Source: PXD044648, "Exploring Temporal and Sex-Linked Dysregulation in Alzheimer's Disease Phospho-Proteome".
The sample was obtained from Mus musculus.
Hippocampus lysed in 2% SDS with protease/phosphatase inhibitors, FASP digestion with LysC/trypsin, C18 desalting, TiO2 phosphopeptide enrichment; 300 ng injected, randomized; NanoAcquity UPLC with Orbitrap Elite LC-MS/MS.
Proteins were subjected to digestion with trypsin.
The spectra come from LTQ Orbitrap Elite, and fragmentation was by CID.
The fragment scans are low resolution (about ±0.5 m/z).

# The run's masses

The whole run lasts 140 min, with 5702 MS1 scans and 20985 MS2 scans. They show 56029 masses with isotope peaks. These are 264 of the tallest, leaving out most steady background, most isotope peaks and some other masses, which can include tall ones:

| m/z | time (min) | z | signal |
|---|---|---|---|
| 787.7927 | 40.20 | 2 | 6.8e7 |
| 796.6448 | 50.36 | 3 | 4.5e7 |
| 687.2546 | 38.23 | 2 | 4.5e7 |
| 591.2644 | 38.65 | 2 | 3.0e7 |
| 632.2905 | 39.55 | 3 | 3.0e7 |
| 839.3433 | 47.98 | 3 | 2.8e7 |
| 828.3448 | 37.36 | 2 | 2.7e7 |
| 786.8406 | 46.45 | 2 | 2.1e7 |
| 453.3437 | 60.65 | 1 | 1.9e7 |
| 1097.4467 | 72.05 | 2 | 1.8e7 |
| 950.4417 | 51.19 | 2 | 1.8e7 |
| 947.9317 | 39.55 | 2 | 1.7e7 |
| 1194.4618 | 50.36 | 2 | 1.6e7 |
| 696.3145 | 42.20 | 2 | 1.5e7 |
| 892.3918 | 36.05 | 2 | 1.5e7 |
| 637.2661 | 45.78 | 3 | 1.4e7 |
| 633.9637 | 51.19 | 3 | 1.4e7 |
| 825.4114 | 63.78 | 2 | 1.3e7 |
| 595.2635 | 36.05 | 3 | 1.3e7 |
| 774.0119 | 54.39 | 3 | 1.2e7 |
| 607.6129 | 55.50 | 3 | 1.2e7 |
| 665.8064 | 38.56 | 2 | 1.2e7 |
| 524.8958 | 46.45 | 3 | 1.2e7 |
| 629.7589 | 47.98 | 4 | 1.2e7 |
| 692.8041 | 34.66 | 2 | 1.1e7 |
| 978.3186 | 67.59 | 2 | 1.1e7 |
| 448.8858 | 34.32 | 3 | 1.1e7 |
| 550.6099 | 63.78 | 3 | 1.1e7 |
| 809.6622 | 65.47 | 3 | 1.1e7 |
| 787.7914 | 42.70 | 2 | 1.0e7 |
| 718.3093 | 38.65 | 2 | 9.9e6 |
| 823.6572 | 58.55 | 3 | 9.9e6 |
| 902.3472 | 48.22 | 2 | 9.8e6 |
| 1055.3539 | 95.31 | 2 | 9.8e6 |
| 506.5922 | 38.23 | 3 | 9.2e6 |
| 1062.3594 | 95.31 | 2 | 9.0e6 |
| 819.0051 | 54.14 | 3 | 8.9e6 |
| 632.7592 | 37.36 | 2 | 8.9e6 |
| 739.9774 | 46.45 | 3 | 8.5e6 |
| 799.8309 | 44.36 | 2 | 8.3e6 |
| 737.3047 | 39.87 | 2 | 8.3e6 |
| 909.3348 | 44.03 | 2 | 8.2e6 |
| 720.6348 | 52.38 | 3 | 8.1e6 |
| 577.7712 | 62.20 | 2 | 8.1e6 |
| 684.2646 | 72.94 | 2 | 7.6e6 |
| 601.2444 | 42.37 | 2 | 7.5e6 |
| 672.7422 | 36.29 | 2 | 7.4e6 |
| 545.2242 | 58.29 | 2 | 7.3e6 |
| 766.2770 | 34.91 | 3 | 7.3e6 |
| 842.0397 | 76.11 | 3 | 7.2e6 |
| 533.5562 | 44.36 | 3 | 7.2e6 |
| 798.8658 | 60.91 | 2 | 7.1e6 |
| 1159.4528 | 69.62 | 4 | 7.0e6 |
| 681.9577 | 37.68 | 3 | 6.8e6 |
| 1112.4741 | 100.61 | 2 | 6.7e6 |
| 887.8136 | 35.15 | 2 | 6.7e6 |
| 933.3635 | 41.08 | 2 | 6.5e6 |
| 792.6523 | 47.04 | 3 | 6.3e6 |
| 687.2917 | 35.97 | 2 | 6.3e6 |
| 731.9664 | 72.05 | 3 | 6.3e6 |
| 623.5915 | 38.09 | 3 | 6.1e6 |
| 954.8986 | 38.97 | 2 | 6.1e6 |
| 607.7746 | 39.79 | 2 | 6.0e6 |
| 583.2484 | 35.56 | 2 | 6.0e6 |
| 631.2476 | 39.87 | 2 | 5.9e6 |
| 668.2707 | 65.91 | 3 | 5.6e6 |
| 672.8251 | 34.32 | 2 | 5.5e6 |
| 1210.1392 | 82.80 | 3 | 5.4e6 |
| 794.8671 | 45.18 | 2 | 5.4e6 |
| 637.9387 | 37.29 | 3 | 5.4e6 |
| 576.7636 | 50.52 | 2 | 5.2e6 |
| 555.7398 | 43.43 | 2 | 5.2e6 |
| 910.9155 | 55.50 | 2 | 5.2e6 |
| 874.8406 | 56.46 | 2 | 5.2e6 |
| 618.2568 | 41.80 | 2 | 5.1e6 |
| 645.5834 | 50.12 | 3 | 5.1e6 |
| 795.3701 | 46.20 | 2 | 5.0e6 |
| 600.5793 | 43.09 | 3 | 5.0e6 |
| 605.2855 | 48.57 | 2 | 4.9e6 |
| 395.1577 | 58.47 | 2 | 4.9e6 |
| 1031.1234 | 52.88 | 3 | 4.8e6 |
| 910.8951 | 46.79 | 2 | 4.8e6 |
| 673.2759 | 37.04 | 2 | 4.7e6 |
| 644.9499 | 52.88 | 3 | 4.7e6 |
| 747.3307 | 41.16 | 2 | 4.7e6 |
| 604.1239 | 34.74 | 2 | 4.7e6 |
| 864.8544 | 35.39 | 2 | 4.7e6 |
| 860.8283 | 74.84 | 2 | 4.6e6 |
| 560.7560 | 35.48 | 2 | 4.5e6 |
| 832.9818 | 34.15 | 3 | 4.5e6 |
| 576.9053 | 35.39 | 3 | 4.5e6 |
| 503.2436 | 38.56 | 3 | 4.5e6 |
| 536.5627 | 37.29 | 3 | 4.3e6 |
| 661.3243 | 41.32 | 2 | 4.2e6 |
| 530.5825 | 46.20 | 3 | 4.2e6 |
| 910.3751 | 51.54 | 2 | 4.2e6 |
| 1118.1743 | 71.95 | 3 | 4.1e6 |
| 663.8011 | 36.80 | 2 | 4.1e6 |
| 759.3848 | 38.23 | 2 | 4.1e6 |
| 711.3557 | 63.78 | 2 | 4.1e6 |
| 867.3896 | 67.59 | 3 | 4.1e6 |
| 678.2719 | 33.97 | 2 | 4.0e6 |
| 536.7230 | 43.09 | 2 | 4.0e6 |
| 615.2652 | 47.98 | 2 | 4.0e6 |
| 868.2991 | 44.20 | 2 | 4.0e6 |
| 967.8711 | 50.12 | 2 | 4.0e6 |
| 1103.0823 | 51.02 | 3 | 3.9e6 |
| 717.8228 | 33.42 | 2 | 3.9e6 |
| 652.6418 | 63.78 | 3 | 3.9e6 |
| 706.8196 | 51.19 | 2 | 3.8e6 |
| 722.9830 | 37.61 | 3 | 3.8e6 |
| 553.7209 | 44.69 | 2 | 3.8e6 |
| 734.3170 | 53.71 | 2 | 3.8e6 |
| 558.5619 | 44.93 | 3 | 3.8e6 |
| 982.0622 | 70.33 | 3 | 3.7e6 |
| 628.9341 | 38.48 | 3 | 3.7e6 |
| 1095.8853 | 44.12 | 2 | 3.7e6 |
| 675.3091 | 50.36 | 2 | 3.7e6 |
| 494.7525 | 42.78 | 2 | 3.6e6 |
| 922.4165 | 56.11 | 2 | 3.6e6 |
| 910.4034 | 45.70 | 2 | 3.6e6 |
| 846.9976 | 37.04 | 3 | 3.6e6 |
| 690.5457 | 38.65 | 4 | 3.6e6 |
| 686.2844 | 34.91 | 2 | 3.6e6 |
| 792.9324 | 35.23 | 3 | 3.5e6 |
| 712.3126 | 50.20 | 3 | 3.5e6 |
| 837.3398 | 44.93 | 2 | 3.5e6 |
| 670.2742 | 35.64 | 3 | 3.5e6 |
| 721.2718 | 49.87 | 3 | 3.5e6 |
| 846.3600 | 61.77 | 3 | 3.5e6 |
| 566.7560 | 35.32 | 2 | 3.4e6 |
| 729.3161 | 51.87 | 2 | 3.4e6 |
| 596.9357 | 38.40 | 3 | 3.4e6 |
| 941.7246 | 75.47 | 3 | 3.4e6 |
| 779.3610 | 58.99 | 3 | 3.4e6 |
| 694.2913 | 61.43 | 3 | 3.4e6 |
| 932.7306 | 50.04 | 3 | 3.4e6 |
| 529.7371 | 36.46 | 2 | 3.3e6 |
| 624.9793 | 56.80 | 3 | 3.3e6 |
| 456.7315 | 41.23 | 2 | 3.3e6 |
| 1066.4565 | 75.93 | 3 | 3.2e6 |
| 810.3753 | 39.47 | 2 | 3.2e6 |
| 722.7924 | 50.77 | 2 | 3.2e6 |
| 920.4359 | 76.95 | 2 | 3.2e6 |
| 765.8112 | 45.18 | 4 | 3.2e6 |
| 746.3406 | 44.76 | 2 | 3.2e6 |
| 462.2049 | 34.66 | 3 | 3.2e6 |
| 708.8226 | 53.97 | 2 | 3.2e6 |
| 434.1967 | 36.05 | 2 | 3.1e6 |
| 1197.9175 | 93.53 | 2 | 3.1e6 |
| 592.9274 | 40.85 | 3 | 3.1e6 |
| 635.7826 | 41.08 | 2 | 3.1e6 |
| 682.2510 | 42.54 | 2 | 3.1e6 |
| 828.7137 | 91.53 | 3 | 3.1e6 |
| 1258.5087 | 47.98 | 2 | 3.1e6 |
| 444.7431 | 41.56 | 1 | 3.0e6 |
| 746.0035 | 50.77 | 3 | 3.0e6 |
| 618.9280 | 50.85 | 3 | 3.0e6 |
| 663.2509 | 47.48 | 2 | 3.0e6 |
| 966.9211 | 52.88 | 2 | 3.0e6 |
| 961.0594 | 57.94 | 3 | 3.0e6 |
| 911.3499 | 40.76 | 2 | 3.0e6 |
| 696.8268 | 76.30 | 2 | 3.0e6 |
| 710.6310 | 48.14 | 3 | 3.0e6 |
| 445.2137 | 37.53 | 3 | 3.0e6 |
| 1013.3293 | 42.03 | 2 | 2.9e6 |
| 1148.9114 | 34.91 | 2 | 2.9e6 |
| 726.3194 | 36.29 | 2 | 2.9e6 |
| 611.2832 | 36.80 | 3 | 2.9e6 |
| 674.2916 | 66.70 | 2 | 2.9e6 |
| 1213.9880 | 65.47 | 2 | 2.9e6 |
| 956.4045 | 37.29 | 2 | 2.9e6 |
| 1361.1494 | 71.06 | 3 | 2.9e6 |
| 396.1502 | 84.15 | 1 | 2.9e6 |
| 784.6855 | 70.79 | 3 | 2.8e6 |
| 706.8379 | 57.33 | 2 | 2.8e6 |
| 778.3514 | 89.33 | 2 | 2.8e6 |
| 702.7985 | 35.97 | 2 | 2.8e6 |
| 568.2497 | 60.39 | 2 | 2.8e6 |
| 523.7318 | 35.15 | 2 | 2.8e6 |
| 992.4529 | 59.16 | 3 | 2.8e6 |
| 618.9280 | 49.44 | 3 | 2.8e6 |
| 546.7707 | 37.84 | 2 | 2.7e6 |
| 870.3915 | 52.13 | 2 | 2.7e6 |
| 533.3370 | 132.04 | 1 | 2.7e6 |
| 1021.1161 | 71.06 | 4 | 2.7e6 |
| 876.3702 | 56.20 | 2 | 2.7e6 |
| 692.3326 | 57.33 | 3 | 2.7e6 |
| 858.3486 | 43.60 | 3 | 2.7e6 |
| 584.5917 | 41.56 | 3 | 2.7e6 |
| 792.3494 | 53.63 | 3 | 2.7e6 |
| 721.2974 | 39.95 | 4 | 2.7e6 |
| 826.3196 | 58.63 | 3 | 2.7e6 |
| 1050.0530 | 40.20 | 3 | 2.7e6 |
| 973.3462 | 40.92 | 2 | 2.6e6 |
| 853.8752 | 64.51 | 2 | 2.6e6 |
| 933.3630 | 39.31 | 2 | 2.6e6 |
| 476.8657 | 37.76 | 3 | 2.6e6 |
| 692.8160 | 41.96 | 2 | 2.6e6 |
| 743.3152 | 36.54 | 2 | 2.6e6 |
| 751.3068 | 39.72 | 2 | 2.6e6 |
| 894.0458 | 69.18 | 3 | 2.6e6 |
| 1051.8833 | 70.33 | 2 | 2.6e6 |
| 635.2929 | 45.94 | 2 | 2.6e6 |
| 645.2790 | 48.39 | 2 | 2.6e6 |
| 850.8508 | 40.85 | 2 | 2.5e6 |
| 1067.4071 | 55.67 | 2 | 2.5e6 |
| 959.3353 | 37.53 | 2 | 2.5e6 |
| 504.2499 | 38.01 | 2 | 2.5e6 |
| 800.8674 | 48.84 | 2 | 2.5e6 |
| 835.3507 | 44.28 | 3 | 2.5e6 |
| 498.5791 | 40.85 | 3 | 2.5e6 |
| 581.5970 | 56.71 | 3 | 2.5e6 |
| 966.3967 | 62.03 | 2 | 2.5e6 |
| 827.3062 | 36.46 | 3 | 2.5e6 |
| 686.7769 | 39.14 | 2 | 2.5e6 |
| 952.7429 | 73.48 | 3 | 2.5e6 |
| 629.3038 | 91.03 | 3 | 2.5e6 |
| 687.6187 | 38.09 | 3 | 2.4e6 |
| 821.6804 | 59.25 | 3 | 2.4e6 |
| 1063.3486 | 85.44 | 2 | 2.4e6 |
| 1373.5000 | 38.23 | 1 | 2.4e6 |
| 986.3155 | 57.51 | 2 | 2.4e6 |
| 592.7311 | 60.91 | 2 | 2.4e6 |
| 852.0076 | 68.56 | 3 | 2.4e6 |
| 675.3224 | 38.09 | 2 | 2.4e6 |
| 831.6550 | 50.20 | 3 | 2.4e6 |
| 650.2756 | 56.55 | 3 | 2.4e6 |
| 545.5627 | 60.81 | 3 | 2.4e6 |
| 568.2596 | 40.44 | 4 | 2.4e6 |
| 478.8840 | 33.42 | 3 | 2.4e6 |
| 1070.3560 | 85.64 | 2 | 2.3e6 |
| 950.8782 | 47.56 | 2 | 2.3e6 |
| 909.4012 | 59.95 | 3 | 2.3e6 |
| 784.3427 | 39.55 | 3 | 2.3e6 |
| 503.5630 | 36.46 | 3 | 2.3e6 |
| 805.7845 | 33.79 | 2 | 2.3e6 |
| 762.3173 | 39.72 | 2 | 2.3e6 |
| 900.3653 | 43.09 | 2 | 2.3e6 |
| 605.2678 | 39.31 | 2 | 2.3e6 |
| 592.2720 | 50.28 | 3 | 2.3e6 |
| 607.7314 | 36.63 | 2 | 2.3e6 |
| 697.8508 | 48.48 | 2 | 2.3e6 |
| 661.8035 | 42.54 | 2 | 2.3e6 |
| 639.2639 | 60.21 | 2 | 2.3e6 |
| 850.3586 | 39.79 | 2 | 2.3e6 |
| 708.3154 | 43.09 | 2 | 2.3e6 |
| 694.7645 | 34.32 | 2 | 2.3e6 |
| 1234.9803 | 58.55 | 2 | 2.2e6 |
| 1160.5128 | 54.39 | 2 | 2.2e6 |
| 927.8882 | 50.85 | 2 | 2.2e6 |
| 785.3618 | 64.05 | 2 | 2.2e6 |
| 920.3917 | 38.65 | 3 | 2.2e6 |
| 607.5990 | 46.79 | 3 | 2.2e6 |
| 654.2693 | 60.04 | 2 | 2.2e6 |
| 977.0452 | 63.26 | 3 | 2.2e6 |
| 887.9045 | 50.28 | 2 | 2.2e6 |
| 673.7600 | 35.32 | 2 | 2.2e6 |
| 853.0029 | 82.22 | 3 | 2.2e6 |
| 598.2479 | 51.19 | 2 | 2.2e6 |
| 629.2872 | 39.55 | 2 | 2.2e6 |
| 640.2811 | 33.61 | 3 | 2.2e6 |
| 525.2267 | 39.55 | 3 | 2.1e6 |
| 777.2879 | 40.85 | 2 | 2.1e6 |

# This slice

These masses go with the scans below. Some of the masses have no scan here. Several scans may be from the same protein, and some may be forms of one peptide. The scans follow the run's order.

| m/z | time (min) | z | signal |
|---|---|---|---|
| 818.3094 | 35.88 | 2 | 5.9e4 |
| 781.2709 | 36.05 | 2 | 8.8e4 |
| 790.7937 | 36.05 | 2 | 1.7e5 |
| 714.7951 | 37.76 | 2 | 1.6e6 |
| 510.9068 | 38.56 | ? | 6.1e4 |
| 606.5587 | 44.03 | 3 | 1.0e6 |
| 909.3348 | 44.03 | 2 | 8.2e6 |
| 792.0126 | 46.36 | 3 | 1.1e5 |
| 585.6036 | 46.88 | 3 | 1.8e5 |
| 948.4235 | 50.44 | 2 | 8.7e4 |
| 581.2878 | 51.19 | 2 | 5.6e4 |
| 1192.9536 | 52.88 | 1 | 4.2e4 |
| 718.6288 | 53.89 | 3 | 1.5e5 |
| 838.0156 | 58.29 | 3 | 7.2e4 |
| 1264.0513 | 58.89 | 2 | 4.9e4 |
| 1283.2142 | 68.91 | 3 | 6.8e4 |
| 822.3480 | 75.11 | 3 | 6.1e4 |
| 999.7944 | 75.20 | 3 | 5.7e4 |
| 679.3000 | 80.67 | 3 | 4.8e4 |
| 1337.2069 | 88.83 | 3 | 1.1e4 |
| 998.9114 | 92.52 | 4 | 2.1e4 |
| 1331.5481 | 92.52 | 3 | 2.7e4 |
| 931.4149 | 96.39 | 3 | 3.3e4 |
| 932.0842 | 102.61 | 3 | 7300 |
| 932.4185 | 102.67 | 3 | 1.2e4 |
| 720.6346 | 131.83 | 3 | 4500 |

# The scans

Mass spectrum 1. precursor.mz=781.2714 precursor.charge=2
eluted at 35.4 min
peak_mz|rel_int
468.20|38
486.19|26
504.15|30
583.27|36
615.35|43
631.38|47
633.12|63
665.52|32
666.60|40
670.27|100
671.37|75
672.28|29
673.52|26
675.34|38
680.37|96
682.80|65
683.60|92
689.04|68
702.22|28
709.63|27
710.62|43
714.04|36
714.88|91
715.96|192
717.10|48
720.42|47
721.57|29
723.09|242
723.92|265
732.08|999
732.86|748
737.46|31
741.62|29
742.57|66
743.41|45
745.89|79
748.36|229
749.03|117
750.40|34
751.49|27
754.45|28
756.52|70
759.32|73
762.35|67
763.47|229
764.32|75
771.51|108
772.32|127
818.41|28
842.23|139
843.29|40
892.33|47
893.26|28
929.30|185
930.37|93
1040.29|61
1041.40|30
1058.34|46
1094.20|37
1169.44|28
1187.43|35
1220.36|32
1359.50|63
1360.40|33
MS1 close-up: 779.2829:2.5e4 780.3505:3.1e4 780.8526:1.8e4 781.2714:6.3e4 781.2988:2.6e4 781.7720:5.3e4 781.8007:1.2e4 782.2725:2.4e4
Proposed peptide: AMGDEESGDSDGS[+79.9663]PK
Probability correct: 0.98
Other contenders: none found
Source protein: Disks large-associated protein 3 (Dlgap3, Q6PFD5)
Identified fragments: 468.20 y4, 486.19 b5-H2O, 504.15 b5, 583.27 y5, 633.12 b6, 670.27 y6, 680.37 y13^2, 702.22 b7-H2O, 720.42 b7, 732.08 precursor-H3PO4^2, 759.32 b8-H2O, 772.32 precursor-H2O^2, 842.23 y8, 843.29 y8+i, 892.33 b9, 893.26 b9+i, 929.30 y9, 930.37 y9+i, 1040.29 y10-H2O, 1058.34 y10, 1094.20 b11, 1169.44 y11-H2O, 1187.43 y11, 1220.36 b13-H3PO4, 1359.50 y13, 1360.40 y13+i

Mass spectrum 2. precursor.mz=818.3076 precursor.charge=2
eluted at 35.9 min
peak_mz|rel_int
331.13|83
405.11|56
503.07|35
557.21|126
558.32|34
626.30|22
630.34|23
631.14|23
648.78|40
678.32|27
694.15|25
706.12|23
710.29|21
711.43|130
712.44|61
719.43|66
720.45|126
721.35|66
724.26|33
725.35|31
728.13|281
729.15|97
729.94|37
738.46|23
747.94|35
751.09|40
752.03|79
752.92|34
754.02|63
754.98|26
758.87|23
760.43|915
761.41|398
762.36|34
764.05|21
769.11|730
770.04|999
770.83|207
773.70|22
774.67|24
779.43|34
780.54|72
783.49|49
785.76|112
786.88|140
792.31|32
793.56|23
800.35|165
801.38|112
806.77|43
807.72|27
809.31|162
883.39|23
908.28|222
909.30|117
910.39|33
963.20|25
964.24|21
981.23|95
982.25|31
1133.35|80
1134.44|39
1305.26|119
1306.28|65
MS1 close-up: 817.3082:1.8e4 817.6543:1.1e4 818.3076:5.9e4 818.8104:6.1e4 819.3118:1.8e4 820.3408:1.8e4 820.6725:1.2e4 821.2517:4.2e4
Proposed peptide: [-17.0265]-QSHS[+79.9663]PQPSS[+79.9663]PEPSK
Probability correct: 0.85
Other contenders: [-17.0265]-QS[+79.9663]HSPQPSS[+79.9663]PEPSK, probability 0.10
Source protein: Junctophilin-1 (Jph1, Q9ET80)
Identified fragments, assuming the first: 331.13 y3, 405.11 b4-H3PO4, 503.07 b4, 557.21 y5, 558.32 y5+i, 626.30 y6-H3PO4, 706.12 y6-H2O, 724.26 y6, 728.13 b6, 729.15 b6+i, 769.11 precursor-H3PO4^2, 809.31 precursor-H2O^2, 908.28 y8, 909.30 y8+i, 981.23 b9-H3PO4, 982.25 b9-H3PO4+i, 1133.35 y10, 1134.44 y10+i, 1305.26 b11, 1306.28 b11+i

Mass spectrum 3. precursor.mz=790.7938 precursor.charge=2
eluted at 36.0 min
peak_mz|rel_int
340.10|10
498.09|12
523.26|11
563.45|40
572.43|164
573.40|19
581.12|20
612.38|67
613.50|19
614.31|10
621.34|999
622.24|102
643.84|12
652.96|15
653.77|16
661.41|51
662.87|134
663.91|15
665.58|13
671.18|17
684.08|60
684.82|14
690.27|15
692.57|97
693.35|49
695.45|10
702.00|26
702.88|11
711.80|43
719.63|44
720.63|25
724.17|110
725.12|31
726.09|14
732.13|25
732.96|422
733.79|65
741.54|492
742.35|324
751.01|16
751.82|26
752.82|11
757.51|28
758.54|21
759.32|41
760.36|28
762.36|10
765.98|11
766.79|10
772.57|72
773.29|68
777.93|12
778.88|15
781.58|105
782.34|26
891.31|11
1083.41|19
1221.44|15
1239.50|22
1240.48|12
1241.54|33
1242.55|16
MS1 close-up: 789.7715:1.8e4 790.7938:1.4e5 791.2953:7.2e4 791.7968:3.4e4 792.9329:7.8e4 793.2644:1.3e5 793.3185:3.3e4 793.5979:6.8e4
Proposed peptide: GTT[+79.9663]PPRS[+79.9663]PESS[+79.9663]PK
Probability correct: 0.75
Other contenders: GTT[+79.9663]PPRS[+79.9663]PES[+79.9663]SPK, probability 0.25
Source protein: Junctophilin-1 (Jph1, Q9ET80)
Identified fragments, assuming the first: 572.43 y10-H3PO4^2, 612.38 y10-H2O^2, 621.34 y10^2, 662.87 y11-H3PO4^2, 711.80 y11^2, 724.17 y6, 725.12 y6+i, 741.54 precursor-H3PO4^2, 759.32 b7-H3PO4, 781.58 precursor-H2O^2, 1239.50 b11-H3PO4, 1240.48 b11-H3PO4+i, 1241.54 y10, 1242.55 y10+i

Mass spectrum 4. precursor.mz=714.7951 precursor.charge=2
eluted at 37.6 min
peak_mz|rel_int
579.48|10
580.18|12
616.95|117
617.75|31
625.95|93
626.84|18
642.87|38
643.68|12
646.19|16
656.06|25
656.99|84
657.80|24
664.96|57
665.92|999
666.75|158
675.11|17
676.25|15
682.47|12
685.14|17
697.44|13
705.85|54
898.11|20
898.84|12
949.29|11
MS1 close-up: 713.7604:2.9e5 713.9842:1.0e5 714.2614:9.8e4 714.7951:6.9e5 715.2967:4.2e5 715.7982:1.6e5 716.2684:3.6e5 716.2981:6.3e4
Proposed peptide: RRS[+79.9663]PS[+79.9663]PYYSR
Probability correct: 0.50
Other contenders: none found
Source protein: Transformer-2 protein homolog alpha (Tra2a, Q6PFR5) (or a close relative), if the peptide is right
Identified fragments: 646.19 b5-H3PO4, 665.92 precursor-H3PO4^2, 705.85 precursor-H2O^2

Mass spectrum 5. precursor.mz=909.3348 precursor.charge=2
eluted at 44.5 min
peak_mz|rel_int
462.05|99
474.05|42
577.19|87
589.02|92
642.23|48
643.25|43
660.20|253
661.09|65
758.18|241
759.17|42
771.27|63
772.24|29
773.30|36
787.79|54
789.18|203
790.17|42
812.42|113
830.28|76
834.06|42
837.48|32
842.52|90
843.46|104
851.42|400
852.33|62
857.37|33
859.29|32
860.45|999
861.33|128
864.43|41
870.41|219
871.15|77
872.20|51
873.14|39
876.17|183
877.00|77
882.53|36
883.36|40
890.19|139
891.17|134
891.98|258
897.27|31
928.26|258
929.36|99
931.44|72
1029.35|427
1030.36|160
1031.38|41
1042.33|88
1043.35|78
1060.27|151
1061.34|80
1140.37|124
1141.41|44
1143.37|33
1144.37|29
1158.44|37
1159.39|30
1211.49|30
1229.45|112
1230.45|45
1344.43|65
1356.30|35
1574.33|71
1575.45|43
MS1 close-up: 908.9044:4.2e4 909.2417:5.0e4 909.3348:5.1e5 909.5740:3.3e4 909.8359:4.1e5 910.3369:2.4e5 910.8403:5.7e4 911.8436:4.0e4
Proposed peptide: C[+57.0215]S[+79.9663]ERWETM[+15.9949]S[+79.9663]AKEK
Probability correct: 0.90
Other contenders: none found
Source protein: HMG-L6 (Hmgl6, Q8CH24)
Identified fragments: 642.23 y5, 789.18 y6, 790.17 y6+i, 830.28 b6-H3PO4, 860.45 precursor-H3PO4^2, 890.19 y7, 928.26 b6, 929.36 b6+i, 931.44 b7-H3PO4, 1029.35 b7, 1030.36 b7+i, 1158.44 b8-H2O, 1344.43 y10-NH3

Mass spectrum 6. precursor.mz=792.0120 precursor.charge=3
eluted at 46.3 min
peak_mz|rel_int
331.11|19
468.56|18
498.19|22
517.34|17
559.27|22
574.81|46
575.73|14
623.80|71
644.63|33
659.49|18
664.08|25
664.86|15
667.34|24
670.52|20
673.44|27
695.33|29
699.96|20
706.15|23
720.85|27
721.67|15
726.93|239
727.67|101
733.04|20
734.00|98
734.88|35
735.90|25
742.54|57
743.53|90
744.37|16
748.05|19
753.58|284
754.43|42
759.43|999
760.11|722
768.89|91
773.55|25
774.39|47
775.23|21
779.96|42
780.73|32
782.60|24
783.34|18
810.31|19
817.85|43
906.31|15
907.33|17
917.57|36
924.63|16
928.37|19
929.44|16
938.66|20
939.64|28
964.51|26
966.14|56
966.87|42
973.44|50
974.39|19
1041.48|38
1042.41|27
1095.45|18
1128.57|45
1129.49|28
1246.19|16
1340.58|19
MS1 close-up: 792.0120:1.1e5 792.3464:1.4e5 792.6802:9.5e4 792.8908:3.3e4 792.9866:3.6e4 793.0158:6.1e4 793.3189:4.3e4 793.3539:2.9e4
Proposed peptide: SPERTEEVLSPDGS[+79.9663]PSKS[+79.9663]PSK
Probability correct: 0.80
Other contenders: SPERTEEVLSPDGS[+79.9663]PS[+79.9663]KSPSK, probability 0.05; SPERTEEVLSPDGSPS[+79.9663]KS[+79.9663]PSK, probability 0.05
Source protein: Gamma-adducin (Add3, Q9QYB5)
Identified fragments, assuming the first: 498.19 y4, 574.81 y11-H3PO4^2, 623.80 y11^2, 667.34 y12^2, 695.33 y6-H2O, 734.00 b14-H3PO4^2, 743.53 b20^3, 759.43 precursor-H3PO4^3, 773.55 y14^2, 782.60 b15-H3PO4^2, 973.44 b18-H3PO4^2, 1041.48 b9, 1042.41 b9+i, 1128.57 b10, 1129.49 b10+i

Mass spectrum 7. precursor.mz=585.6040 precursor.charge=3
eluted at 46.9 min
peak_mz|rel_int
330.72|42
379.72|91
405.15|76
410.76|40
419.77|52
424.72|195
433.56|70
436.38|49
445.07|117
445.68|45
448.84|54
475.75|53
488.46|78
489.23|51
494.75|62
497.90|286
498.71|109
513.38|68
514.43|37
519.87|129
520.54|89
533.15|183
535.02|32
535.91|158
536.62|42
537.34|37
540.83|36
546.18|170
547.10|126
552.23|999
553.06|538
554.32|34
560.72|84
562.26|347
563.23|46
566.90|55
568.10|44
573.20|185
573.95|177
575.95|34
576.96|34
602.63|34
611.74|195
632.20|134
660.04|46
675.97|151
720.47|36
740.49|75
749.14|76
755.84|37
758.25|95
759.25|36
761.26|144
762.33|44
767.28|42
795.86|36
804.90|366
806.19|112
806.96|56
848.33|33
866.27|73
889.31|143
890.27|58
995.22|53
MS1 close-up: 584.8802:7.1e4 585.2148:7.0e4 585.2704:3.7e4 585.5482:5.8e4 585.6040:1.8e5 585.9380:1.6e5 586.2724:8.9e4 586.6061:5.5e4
Proposed peptide: RGT[+79.9663]VEGSVQEVQEEK
Probability correct: 0.80
Other contenders: RGTVEGS[+79.9663]VQEVQEEK, probability 0.20
Source protein: PHD finger protein 24 (Phf24, Q80TL4)
Identified fragments, assuming the first: 405.15 y3, 424.72 b8-H2O^2, 433.56 b8^2, 445.07 y7^2, 448.84 b9-H3PO4^2, 494.75 y8^2, 497.90 b9^2, 513.38 b10-H3PO4^2, 533.15 y4, 562.26 b10^2, 566.90 y10^2, 611.74 b11^2, 632.20 y5, 675.97 b12^2, 755.84 b14-H3PO4^2, 761.26 y6, 762.33 y6+i, 767.28 b7, 804.90 b14^2, 866.27 b8, 889.31 y7, 890.27 y7+i

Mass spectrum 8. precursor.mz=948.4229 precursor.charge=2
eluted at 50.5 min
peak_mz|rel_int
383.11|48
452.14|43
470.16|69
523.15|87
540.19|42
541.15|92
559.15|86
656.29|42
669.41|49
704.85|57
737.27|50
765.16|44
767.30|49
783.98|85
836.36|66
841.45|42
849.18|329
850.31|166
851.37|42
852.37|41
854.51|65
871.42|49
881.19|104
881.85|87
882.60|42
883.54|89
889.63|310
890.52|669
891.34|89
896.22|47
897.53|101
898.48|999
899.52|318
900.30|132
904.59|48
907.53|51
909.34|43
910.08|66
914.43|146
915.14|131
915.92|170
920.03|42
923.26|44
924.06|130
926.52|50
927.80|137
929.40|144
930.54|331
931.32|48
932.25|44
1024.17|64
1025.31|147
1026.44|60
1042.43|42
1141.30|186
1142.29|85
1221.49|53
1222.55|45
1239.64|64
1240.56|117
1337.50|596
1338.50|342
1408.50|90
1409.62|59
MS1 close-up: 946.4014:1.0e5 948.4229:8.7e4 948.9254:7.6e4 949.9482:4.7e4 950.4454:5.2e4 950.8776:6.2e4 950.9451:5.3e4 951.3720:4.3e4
Proposed peptide: EAEASAPVVQEESS[+79.9663]INR
Probability correct: 0.50
Other contenders: EAEASAPVVQEES[+79.9663]SINR, probability 0.45
Source protein: PHD finger protein 24 (Phf24, Q80TL4)
Identified fragments, assuming the first: 383.11 b4-H2O, 470.16 b5-H2O, 541.15 b6-H2O, 559.15 b6, 669.41 y11^2, 704.85 y12^2, 737.27 b8-H2O, 767.30 y6-H2O, 783.98 y14^2, 836.36 b9-H2O, 854.51 b9, 896.22 y7-H2O, 914.43 y7, 1025.31 y8-NH3, 1026.44 y8-NH3+i, 1042.43 y8, 1141.30 y9, 1142.29 y9+i, 1239.64 y11-H3PO4, 1240.56 y10 or b12, 1337.50 y11, 1338.50 y11+i, 1408.50 y12, 1409.62 y12+i

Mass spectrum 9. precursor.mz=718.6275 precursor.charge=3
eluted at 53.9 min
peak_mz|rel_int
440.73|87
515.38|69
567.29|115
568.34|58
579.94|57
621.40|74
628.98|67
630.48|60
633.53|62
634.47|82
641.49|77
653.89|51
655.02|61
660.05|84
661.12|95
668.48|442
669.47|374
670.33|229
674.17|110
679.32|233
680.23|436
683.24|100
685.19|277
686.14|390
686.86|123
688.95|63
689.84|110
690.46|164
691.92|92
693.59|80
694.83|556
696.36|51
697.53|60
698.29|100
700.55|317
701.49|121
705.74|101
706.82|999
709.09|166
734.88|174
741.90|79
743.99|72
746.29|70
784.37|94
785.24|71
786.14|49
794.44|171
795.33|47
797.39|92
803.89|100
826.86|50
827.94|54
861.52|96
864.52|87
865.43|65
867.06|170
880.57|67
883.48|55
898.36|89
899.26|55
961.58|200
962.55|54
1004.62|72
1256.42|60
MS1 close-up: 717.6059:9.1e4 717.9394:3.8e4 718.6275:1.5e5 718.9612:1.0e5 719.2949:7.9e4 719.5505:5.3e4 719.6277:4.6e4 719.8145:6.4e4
Proposed peptide: LTS[+79.9663]IGSDEDEETETYQEK
Probability correct: 0.50
Other contenders: LTSIGS[+79.9663]DEDEETETYQEK, probability 0.20; LT[+79.9663]SIGSDEDEETETYQEK, probability 0.20
Source protein: Solute carrier family 12 member 6 (Slc12a6, Q924N4)
Identified fragments, assuming the first: 515.38 b10-H3PO4^2, 567.29 y4, 568.34 y4+i, 579.94 b11-H3PO4^2, 628.98 b11^2, 630.48 b12-H3PO4^2, 668.48 y5, 679.32 b12^2, 686.14 precursor-H3PO4^3, 691.92 y11-H2O^2, 694.83 b13-H3PO4^2, 700.55 y11^2, 734.88 b13-H2O^2, 743.99 b13^2, 794.44 b14^2, 797.39 y6, 826.86 b15-H3PO4^2, 867.06 b15-H2O^2, 883.48 b8, 898.36 y7, 899.26 y7+i, 961.58 y16-H2O^2, 1004.62 b17^2, 1256.42 b11

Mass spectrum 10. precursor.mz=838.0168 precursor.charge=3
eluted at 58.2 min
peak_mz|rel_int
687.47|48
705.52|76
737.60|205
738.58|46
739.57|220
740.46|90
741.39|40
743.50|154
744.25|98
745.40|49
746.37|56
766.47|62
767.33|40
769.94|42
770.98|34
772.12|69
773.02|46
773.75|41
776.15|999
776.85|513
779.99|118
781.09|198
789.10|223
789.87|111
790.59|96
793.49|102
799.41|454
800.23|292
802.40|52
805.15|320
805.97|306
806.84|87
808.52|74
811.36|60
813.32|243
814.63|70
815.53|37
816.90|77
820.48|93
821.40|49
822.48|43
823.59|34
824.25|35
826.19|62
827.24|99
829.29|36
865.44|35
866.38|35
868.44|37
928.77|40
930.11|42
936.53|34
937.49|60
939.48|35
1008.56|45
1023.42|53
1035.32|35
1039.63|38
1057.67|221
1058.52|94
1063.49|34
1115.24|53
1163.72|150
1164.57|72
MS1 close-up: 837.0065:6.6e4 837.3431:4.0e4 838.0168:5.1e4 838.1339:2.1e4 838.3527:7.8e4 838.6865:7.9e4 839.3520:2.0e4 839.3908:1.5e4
Proposed peptide: GEPDPERSS[+79.9663]PPM[+15.9949]LSADDAEYPR
Probability correct: 0.90
Other contenders: GEPDPERS[+79.9663]SPPM[+15.9949]LSADDAEYPR, probability 0.05
Source protein: SRC kinase signaling inhibitor 1 (Srcin1, Q9QWI6)
Identified fragments, assuming the first: 739.57 y13^2, 776.15 y20^3, 779.99 b14-H2O^2, 789.10 b14^2, 805.15 precursor-H3PO4^3, 865.44 y7, 868.44 b8, 937.49 b9-H3PO4, 1023.42 y9, 1035.32 b9, 1057.67 y18^2, 1163.72 y20^2

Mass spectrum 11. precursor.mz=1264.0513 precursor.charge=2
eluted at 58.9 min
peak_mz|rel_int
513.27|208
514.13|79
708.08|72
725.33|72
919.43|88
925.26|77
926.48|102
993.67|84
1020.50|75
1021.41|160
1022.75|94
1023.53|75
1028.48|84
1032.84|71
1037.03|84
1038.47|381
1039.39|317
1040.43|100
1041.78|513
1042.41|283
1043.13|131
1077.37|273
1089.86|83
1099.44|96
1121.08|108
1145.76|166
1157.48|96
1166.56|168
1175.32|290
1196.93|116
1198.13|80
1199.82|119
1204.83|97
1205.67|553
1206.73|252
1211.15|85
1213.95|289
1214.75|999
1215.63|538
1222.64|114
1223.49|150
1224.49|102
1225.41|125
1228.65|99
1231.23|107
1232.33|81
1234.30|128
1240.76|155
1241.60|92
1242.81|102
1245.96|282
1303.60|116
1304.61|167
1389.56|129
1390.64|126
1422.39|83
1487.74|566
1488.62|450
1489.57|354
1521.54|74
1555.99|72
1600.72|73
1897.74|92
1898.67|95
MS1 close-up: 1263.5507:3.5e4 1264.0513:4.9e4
Proposed peptide: DQEAPSPEALPSPGQES[+79.9663]PDGPSPR as its M+2 isotope
Probability correct: 0.90
Other contenders: DQEAPSPEALPSPGQ[+0.9840]ES[+79.9663]PDGPSPR as its M+1 isotope, probability 0.05
Source protein: Striated muscle-specific serine/threonine-protein kinase (Speg, Q62407)
Identified fragments, assuming the first: 513.27 y5, 514.13 y5+i, 925.26 b9, 1020.50 b10-H2O, 1021.41 y9 or b10-NH3, 1038.47 b10, 1039.39 b10+i, 1041.78 y20^2, 1205.67 y23^2 or y12-H3PO4, 1222.64 b12, 1303.60 y12, 1389.56 y14-H3PO4, 1487.74 y14, 1488.62 y14+i, 1600.72 y15, 1897.74 b18 or y18

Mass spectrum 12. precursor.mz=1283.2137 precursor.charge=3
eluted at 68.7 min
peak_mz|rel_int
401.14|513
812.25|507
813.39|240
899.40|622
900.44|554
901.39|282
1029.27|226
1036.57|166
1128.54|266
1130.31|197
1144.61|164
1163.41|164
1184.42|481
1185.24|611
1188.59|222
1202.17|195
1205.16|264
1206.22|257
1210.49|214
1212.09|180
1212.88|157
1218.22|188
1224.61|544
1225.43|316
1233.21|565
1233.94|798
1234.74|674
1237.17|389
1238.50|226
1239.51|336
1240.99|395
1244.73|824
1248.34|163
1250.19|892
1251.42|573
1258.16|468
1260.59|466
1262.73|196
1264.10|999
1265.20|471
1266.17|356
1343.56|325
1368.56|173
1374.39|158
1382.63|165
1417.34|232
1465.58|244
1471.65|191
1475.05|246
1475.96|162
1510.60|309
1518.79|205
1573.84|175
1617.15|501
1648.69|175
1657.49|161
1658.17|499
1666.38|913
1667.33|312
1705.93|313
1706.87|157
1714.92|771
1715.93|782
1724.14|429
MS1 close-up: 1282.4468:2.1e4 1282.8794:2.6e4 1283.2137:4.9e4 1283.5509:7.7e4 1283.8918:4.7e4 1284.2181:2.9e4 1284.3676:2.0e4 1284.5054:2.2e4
Proposed peptide: QQGLDDAEQGSLSDDAAS[+79.9663]VS[+79.9663]QIQSQTQSPQSVPER as its M+1 isotope
Probability correct: 0.20
Other contenders: Q[+0.9840]QGLDDAEQGS[+79.9663]LS[+79.9663]DDAASVSQIQSQTQSPQSVPER, probability 0.15; QQ[+0.9840]GLDDAEQGS[+79.9663]LS[+79.9663]DDAASVSQIQSQTQSPQSVPER, probability 0.10; QQGLDDAEQ[+0.9840]GS[+79.9663]LS[+79.9663]DDAASVSQIQSQTQSPQSVPER, probability 0.10
Source protein: Gamma-adducin (Add3, Q9QYB5), if the peptide is right
Identified fragments, assuming the first: 401.14 y3, 812.25 y7, 813.39 y7+i, 899.40 y8, 1128.54 y10, 1144.61 y20^2, 1188.59 b22^2, 1202.17 y21^2, 1210.49 y22-H3PO4^2, 1238.50 y11-H2O, 1250.19 precursor-H3PO4^3, 1343.56 y12, 1382.63 y26-H3PO4^2, 1465.58 b27-H2O^2, 1471.65 y13, 1475.05 b27^2, 1714.92 b32-H2O^2, 1724.14 b32^2

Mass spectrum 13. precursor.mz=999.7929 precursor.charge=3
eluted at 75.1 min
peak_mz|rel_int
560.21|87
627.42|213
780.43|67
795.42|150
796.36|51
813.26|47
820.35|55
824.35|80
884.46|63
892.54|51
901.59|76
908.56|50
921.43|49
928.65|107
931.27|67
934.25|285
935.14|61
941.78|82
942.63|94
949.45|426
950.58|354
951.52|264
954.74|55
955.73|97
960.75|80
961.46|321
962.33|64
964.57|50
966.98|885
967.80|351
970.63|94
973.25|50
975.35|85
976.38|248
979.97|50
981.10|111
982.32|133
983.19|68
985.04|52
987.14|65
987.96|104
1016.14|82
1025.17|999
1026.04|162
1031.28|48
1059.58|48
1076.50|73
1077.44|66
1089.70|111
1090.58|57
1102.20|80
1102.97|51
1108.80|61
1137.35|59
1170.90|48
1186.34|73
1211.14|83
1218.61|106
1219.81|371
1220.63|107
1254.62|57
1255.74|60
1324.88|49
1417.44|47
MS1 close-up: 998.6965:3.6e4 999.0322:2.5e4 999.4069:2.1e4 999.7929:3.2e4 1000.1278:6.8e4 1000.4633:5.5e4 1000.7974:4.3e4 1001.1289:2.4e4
Proposed peptide: EGYPLPYEPPATDGS[+79.9663]PGPTPVPAPGPGSGR
Probability correct: 0.70
Other contenders: EGYPLPYEPPATDGSPGPT[+79.9663]PVPAPGPGSGR, probability 0.10; EGYPLPYEPPAT[+79.9663]DGSPGPTPVPAPGPGSGR, probability 0.10
Source protein: Disks large-associated protein 3 (Dlgap3, Q6PFD5)
Identified fragments, assuming the first: 560.21 b5, 627.42 y7, 795.42 y9, 796.36 y9+i, 820.35 b7, 892.54 y19^2, 949.45 b8, 966.98 precursor-H3PO4^3, 976.38 y21^2 or y22-H3PO4^2, 1016.14 y22-H2O^2, 1025.17 y22^2, 1089.70 y23^2, 1102.20 b21^2, 1137.35 b23-H3PO4^2, 1219.81 y25^2, 1324.88 y27^2

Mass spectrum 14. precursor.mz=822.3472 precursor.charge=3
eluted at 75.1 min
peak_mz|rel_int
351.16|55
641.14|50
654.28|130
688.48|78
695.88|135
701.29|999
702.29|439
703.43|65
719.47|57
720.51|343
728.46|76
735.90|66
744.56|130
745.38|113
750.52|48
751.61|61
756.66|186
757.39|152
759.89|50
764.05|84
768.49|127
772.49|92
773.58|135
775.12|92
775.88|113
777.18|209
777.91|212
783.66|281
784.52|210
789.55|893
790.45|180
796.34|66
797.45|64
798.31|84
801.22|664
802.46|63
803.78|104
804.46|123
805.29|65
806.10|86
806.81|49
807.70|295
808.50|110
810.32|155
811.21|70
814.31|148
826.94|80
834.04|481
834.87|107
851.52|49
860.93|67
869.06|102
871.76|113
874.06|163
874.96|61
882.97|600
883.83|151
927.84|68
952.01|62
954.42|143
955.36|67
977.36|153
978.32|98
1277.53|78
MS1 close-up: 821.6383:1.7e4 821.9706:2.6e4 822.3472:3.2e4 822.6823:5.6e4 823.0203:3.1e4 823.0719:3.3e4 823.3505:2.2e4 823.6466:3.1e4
Proposed peptide: HS[+79.9663]SATESADS[+79.9663]IEIYIPEAQTR
Probability correct: 0.20
Other contenders: HSS[+79.9663]ATESADS[+79.9663]IEIYIPEAQTR, probability 0.20; HSSATES[+79.9663]ADS[+79.9663]IEIYIPEAQTR, probability 0.15; HSSAT[+79.9663]ESADS[+79.9663]IEIYIPEAQTR, probability 0.10
Source protein: Disks large-associated protein 3 (Dlgap3, Q6PFD5), if the peptide is right
Identified fragments, assuming the first: 351.16 y6^2, 688.48 b12^2, 695.88 b13-H3PO4^2, 701.29 y6, 702.29 y6+i, 735.90 b13-H2O^2, 744.56 b13^2, 750.52 y12^2, 777.18 b14-H3PO4^2, 789.55 precursor-H3PO4^3, 796.34 y7-H2O, 807.70 y13^2, 814.31 y7, 834.04 b15-H3PO4^2, 882.97 b15^2, 977.36 y8, 978.32 y8+i, 1277.53 b12-H3PO4

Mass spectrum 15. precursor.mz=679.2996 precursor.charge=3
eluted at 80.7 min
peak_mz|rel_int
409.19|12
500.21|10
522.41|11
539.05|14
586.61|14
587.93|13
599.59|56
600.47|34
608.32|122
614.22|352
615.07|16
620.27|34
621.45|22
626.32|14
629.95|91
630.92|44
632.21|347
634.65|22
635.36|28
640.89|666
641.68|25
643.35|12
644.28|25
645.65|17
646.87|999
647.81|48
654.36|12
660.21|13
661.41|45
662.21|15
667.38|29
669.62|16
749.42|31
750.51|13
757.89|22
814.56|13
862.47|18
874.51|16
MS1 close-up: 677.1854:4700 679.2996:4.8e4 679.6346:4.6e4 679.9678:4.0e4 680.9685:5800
Proposed peptide: RDQATS[+79.9663]MS[+79.9663]HINLLFSR
Probability correct: 0.55
Other contenders: RDQAT[+79.9663]SMS[+79.9663]HINLLFSR, probability 0.25; RDQAT[+79.9663]S[+79.9663]MSHINLLFSR, probability 0.10
Source protein: Family with sequence similarity 171, member A1 (Fam171a1, A2ATK9)
Identified fragments, assuming the first: 635.36 y5, 644.28 b10^2, 646.87 precursor-H3PO4^3, 749.42 y6, 750.51 y6+i, 757.89 b12^2

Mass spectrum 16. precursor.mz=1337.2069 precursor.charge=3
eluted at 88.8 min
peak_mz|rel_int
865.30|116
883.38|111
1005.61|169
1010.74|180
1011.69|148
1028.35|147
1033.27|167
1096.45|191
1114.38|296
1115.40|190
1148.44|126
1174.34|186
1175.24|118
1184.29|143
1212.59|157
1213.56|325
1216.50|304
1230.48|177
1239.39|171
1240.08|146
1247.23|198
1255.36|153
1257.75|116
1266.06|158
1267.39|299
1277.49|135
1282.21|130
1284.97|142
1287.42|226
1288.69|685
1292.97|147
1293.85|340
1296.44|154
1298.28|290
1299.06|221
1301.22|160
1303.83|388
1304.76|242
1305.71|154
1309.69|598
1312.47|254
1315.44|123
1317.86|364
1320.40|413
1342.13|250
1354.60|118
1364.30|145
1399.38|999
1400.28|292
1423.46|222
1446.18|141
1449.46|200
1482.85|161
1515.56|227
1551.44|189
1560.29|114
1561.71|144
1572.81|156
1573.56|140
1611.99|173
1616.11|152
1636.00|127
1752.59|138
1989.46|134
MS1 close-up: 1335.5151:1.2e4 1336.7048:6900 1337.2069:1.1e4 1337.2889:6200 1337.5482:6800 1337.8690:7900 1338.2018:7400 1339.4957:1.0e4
Proposed peptide: unassigned

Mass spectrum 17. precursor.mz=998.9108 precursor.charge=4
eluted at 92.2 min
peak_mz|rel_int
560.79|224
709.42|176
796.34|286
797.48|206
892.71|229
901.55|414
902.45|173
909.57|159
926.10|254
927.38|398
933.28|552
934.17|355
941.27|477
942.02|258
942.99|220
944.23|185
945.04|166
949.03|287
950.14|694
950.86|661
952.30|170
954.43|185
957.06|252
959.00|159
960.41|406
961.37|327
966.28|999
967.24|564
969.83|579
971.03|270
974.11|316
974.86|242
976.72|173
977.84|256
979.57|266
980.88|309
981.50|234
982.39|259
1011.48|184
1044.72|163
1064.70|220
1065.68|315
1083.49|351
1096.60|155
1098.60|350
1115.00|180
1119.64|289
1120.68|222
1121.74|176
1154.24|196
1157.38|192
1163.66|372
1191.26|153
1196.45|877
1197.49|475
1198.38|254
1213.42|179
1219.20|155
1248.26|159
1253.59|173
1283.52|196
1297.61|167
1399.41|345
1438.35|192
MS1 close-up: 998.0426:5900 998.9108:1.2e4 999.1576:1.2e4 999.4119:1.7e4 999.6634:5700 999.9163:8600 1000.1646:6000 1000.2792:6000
Proposed peptide: LPQSGS[+79.9663]QSSMIPS[+79.9663]PPEDDEEEDNDEPLLSGFGDVSK
Probability correct: 0.30
Other contenders: LPQS[+79.9663]GSQSSMIPS[+79.9663]PPEDDEEEDNDEPLLSGFGDVSK, probability 0.25; LPQSGSQS[+79.9663]SMIPS[+79.9663]PPEDDEEEDNDEPLLSGFGDVSK, probability 0.20; LPQSGSQSS[+79.9663]MIPS[+79.9663]PPEDDEEEDNDEPLLSGFGDVSK, probability 0.10
Source protein: Rab GTPase-activating protein 1 (Rabgap1, A2AWA9)
Identified fragments, assuming the first: 709.42 y7, 796.34 y8, 909.57 y9, 926.10 y17^2, 952.30 b9, 974.11 precursor-H3PO4^4, 1083.49 b10, 1098.60 b11-H3PO4, 1119.64 y11, 1120.68 y11+i, 1196.45 b11, 1197.49 b11+i, 1399.41 y25^2

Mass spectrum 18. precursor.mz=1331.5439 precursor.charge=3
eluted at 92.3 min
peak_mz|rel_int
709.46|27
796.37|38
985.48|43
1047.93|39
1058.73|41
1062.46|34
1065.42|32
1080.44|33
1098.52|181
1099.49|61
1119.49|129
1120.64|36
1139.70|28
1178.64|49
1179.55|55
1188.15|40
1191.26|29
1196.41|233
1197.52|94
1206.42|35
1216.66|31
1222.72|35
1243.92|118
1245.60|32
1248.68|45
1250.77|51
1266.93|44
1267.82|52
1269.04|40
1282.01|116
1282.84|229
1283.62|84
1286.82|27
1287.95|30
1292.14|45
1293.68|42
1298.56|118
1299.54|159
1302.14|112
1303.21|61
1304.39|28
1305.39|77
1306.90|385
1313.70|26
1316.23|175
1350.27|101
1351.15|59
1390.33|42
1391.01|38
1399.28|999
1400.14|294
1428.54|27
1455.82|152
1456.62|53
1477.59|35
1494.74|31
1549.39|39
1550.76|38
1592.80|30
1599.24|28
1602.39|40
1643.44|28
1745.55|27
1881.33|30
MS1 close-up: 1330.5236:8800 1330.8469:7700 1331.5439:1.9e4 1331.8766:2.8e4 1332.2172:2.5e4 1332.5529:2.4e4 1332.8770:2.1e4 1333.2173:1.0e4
Proposed peptide: LPQS[+79.9663]GSQSSMIPS[+79.9663]PPEDDEEEDNDEPLLSGFGDVSK
Probability correct: 0.30
Other contenders: LPQSGS[+79.9663]QSSMIPS[+79.9663]PPEDDEEEDNDEPLLSGFGDVSK, probability 0.30; LPQSGSQS[+79.9663]SMIPS[+79.9663]PPEDDEEEDNDEPLLSGFGDVSK, probability 0.20; LPQSGSQSS[+79.9663]MIPS[+79.9663]PPEDDEEEDNDEPLLSGFGDVSK, probability 0.05
Source protein: Rab GTPase-activating protein 1 (Rabgap1, A2AWA9)
Identified fragments, assuming the first: 709.46 y7, 796.37 y8, 985.48 b10-H3PO4, 1047.93 y19^2, 1065.42 b10-H2O, 1098.52 b11-H3PO4, 1099.49 b11-H3PO4+i, 1119.49 y11, 1120.64 y11+i, 1179.55 b11-NH3, 1196.41 b11, 1197.52 b11+i, 1248.68 y12, 1293.68 b12, 1306.90 b23-H2O^2, 1350.27 y25-H3PO4^2 or y24^2, 1399.28 y25^2, 1455.82 y26^2, 1592.80 y15

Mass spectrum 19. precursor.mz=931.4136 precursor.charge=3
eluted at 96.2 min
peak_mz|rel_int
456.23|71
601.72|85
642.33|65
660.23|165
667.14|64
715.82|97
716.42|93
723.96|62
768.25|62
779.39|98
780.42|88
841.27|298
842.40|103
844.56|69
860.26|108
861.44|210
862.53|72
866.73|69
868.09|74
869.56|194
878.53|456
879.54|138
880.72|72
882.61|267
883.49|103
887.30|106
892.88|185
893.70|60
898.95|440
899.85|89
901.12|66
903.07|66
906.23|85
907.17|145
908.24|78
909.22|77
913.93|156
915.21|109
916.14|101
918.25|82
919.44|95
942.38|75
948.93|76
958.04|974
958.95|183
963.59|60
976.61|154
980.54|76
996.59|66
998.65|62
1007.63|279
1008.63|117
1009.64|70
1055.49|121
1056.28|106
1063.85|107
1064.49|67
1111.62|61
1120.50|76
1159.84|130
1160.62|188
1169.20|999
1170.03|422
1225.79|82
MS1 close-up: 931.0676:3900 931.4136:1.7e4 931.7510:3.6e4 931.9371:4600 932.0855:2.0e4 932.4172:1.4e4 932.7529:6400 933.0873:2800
Proposed peptide: ENVIPLLVTS[+79.9663]NSDQFLTT[+79.9663]PDGDEK
Probability correct: 0.50
Other contenders: ENVIPLLVTSNS[+79.9663]DQFLTT[+79.9663]PDGDEK, probability 0.30; ENVIPLLVT[+79.9663]SNSDQFLTT[+79.9663]PDGDEK, probability 0.20
Source protein: Transmembrane anterior posterior transformation protein 1 (Tapt1, Q4VBD2)
Identified fragments, assuming the first: 456.23 b4, 601.72 y10^2, 642.33 y6-H2O, 660.23 y6, 779.39 b7, 841.27 y7, 842.40 y7+i, 861.44 b8-NH3, 862.53 b8-NH3+i, 869.56 b15^2, 878.53 b8, 879.54 b8+i, 898.95 precursor-H3PO4^3, 907.17 y15^2, 942.38 y8, 948.93 y16-H2O^2, 958.04 y16^2, 976.61 b17^2, 1007.63 y17^2, 1055.49 y9, 1063.85 y18^2, 1169.20 y20^2, 1225.79 y21^2

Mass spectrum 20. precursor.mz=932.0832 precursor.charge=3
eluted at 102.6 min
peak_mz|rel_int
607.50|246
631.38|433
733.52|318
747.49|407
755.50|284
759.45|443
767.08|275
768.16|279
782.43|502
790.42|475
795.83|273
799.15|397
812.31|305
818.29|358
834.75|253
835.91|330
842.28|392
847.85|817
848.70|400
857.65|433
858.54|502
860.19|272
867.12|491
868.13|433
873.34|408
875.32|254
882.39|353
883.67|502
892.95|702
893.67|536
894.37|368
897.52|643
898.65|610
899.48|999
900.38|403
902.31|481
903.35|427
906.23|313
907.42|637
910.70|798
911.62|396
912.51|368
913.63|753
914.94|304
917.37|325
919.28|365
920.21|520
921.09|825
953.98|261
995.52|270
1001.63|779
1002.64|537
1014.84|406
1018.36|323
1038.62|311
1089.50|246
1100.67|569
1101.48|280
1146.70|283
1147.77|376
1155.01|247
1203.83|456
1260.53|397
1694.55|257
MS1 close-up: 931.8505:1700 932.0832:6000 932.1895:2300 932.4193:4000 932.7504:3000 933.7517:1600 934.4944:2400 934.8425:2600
Proposed peptide: LSNGS[+79.9663]IDSTDDTS[+79.9663]QIVELQELLEK
Probability correct: 0.15
Other contenders: LSNGS[+79.9663]IDS[+79.9663]TDDTSQIVELQELLEK, probability 0.15; LS[+79.9663]NGSIDSTDDTS[+79.9663]QIVELQELLEK, probability 0.10; LS[+79.9663]NGSIDS[+79.9663]TDDTSQIVELQELLEK, probability 0.10
Source protein: Liprin-alpha-2 (Ppfia2, Q8BSS9), if the peptide is right
Identified fragments, assuming the first: 607.50 y10^2, 631.38 y5, 759.45 y6, 767.08 b7, 799.15 b15-H3PO4^2, 847.85 b15^2, 897.52 b16^2, 899.48 precursor-H3PO4^3, 1001.63 y8, 1002.64 y8+i, 1014.84 y17^2, 1018.36 b18^2, 1100.67 y9, 1101.48 y9+i, 1146.70 b20^2, 1155.01 b21-H3PO4^2, 1203.83 b21^2, 1260.53 b22^2, 1694.55 b15

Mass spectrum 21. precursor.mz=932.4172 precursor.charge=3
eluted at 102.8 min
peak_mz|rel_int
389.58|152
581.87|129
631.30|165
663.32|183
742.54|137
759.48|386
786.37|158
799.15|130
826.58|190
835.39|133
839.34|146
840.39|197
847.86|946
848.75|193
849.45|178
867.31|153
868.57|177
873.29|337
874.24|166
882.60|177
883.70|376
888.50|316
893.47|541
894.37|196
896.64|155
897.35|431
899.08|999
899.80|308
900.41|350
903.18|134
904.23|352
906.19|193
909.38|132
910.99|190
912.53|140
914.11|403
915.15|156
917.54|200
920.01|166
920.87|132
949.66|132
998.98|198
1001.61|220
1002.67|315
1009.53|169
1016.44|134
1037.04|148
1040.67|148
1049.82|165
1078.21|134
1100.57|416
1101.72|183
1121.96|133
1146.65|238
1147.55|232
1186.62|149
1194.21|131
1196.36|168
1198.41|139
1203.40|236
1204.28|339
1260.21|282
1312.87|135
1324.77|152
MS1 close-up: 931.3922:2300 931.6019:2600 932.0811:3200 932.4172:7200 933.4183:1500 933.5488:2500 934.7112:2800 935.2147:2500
Proposed peptide: LSNGS[+79.9663]IDSTDDTS[+79.9663]QIVELQELLEK as its M+1 isotope
Probability correct: 0.10
Other contenders: LSNGS[+79.9663]IDS[+79.9663]TDDTSQIVELQELLEK as its M+1 isotope, probability 0.10; LS[+79.9663]NGSIDSTDDTS[+79.9663]QIVELQELLEK as its M+1 isotope, probability 0.10; LS[+79.9663]NGS[+79.9663]IDSTDDTSQIVELQELLEK as its M+1 isotope, probability 0.10
Source protein: Liprin-alpha-2 (Ppfia2, Q8BSS9), if the peptide is right
Identified fragments, assuming the first: 631.30 y5, 742.54 b14-H3PO4^2 or y6-NH3, 759.48 y6, 799.15 b15-H3PO4^2, 847.86 b15^2, 888.50 b16-H2O^2, 897.35 b16^2, 899.08 precursor-H3PO4^3, 1001.61 y8, 1009.53 b18-H2O^2, 1100.57 y9, 1101.72 y9+i, 1260.21 b22^2, 1324.77 b23^2 or y11-NH3

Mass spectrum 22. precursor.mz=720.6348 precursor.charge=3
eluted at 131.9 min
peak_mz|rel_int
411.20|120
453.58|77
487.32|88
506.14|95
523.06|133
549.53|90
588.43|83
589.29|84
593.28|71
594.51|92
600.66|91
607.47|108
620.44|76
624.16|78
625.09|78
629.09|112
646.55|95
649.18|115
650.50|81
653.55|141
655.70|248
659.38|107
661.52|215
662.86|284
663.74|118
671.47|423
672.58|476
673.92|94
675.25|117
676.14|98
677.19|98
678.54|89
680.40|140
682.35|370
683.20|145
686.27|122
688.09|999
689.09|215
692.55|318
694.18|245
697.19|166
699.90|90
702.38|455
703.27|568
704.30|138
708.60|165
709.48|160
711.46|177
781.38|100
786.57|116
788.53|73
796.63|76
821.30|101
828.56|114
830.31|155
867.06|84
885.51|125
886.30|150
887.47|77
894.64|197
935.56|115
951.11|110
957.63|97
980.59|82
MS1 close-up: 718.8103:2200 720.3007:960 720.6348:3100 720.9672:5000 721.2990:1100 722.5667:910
Proposed peptide: DSGLEDGRES[+79.9663]PSFDTPSQR
Probability correct: 0.80
Other contenders: DS[+79.9663]GLEDGRESPSFDTPSQR, probability 0.05
Source protein: Sodium-driven chloride bicarbonate exchanger (Slc4a10, Q5DTL9)
Identified fragments, assuming the first: 487.32 y4, 588.43 y5, 655.70 b12^2, 680.40 b13-H3PO4^2, 682.35 y18^3, 688.09 precursor-H3PO4^3, 703.27 y6, 704.30 y6+i, 788.53 b15-H3PO4^2, 830.31 b8 or y14^2, 894.64 y15^2, 951.11 y16^2

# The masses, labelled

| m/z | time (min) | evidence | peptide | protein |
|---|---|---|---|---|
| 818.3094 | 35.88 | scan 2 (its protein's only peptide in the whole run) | [-17.0265]-QSHS[+79.9663]PQPSS[+79.9663]PEPSK (site uncertain) | Jph1 (rests on one peptide) |
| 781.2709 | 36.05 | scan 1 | AMGDEESGDSDGS[+79.9663]PK | Dlgap3 |
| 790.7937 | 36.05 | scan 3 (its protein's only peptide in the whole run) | GTT[+79.9663]PPRS[+79.9663]PESS[+79.9663]PK (site uncertain) | Jph1 (rests on one peptide) |
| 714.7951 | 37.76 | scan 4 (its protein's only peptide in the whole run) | RRS[+79.9663]PS[+79.9663]PYYSR (uncertain) | Tra2a (or a close relative), if the peptide is right (rests on one peptide) |
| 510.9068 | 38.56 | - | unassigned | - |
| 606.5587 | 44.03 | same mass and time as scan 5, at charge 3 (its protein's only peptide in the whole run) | C[+57.0215]S[+79.9663]ERWETM[+15.9949]S[+79.9663]AKEK | Hmgl6 (rests on one peptide) |
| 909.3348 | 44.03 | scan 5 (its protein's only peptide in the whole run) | C[+57.0215]S[+79.9663]ERWETM[+15.9949]S[+79.9663]AKEK | Hmgl6 (rests on one peptide) |
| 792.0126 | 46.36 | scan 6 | SPERTEEVLSPDGS[+79.9663]PSKS[+79.9663]PSK (site uncertain) | Add3 |
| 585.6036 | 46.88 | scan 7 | RGT[+79.9663]VEGSVQEVQEEK (site uncertain) | Phf24 |
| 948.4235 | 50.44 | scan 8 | EAEASAPVVQEESS[+79.9663]INR (site uncertain) | Phf24 |
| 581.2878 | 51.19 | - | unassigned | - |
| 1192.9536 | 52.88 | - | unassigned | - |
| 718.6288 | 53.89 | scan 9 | LTS[+79.9663]IGSDEDEETETYQEK (site uncertain) | Slc12a6 |
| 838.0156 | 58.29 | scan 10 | GEPDPERSS[+79.9663]PPM[+15.9949]LSADDAEYPR (site uncertain) | Srcin1 |
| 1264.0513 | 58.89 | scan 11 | DQEAPSPEALPSPGQES[+79.9663]PDGPSPR as its M+2 isotope | Speg |
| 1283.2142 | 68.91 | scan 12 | QQGLDDAEQGSLSDDAAS[+79.9663]VS[+79.9663]QIQSQTQSPQSVPER as its M+1 isotope (only a guess) | Add3, if the peptide is right |
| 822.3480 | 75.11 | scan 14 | HS[+79.9663]SATESADS[+79.9663]IEIYIPEAQTR (only a guess) | Dlgap3, if the peptide is right |
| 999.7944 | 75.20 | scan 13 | EGYPLPYEPPATDGS[+79.9663]PGPTPVPAPGPGSGR (site uncertain) | Dlgap3 |
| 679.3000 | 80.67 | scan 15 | RDQATS[+79.9663]MS[+79.9663]HINLLFSR (site uncertain) | Fam171a1 |
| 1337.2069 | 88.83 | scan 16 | unassigned | - |
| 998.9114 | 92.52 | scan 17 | LPQSGS[+79.9663]QSSMIPS[+79.9663]PPEDDEEEDNDEPLLSGFGDVSK (site uncertain) | Rabgap1 |
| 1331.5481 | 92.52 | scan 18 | LPQS[+79.9663]GSQSSMIPS[+79.9663]PPEDDEEEDNDEPLLSGFGDVSK (site uncertain) | Rabgap1 |
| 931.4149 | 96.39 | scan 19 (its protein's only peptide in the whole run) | ENVIPLLVTS[+79.9663]NSDQFLTT[+79.9663]PDGDEK (site uncertain) | Tapt1 (rests on one peptide) |
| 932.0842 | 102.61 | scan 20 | LSNGS[+79.9663]IDSTDDTS[+79.9663]QIVELQELLEK (only a guess) | Ppfia2, if the peptide is right |
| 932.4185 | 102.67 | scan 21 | LSNGS[+79.9663]IDSTDDTS[+79.9663]QIVELQELLEK as its M+1 isotope (only a guess) | Ppfia2, if the peptide is right |
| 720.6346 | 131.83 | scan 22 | DSGLEDGRES[+79.9663]PSFDTPSQR (site uncertain) | Slc4a10 |

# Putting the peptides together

- Scans 1 and 13: 2 peptides of Disks large-associated protein 3 (Dlgap3, Q6PFD5). These scans cover residues 398-412 and 739-768 of its 977 residues. Scan 14 may belong here too.
- Scans 2 and 3: 2 peptides of Junctophilin-1 (Jph1, Q9ET80). These scans cover residues 459-485 of its 660 residues.
- Scans 7 and 8: 2 peptides of PHD finger protein 24 (Phf24, Q80TL4). These scans cover residues 45-76 of its 400 residues.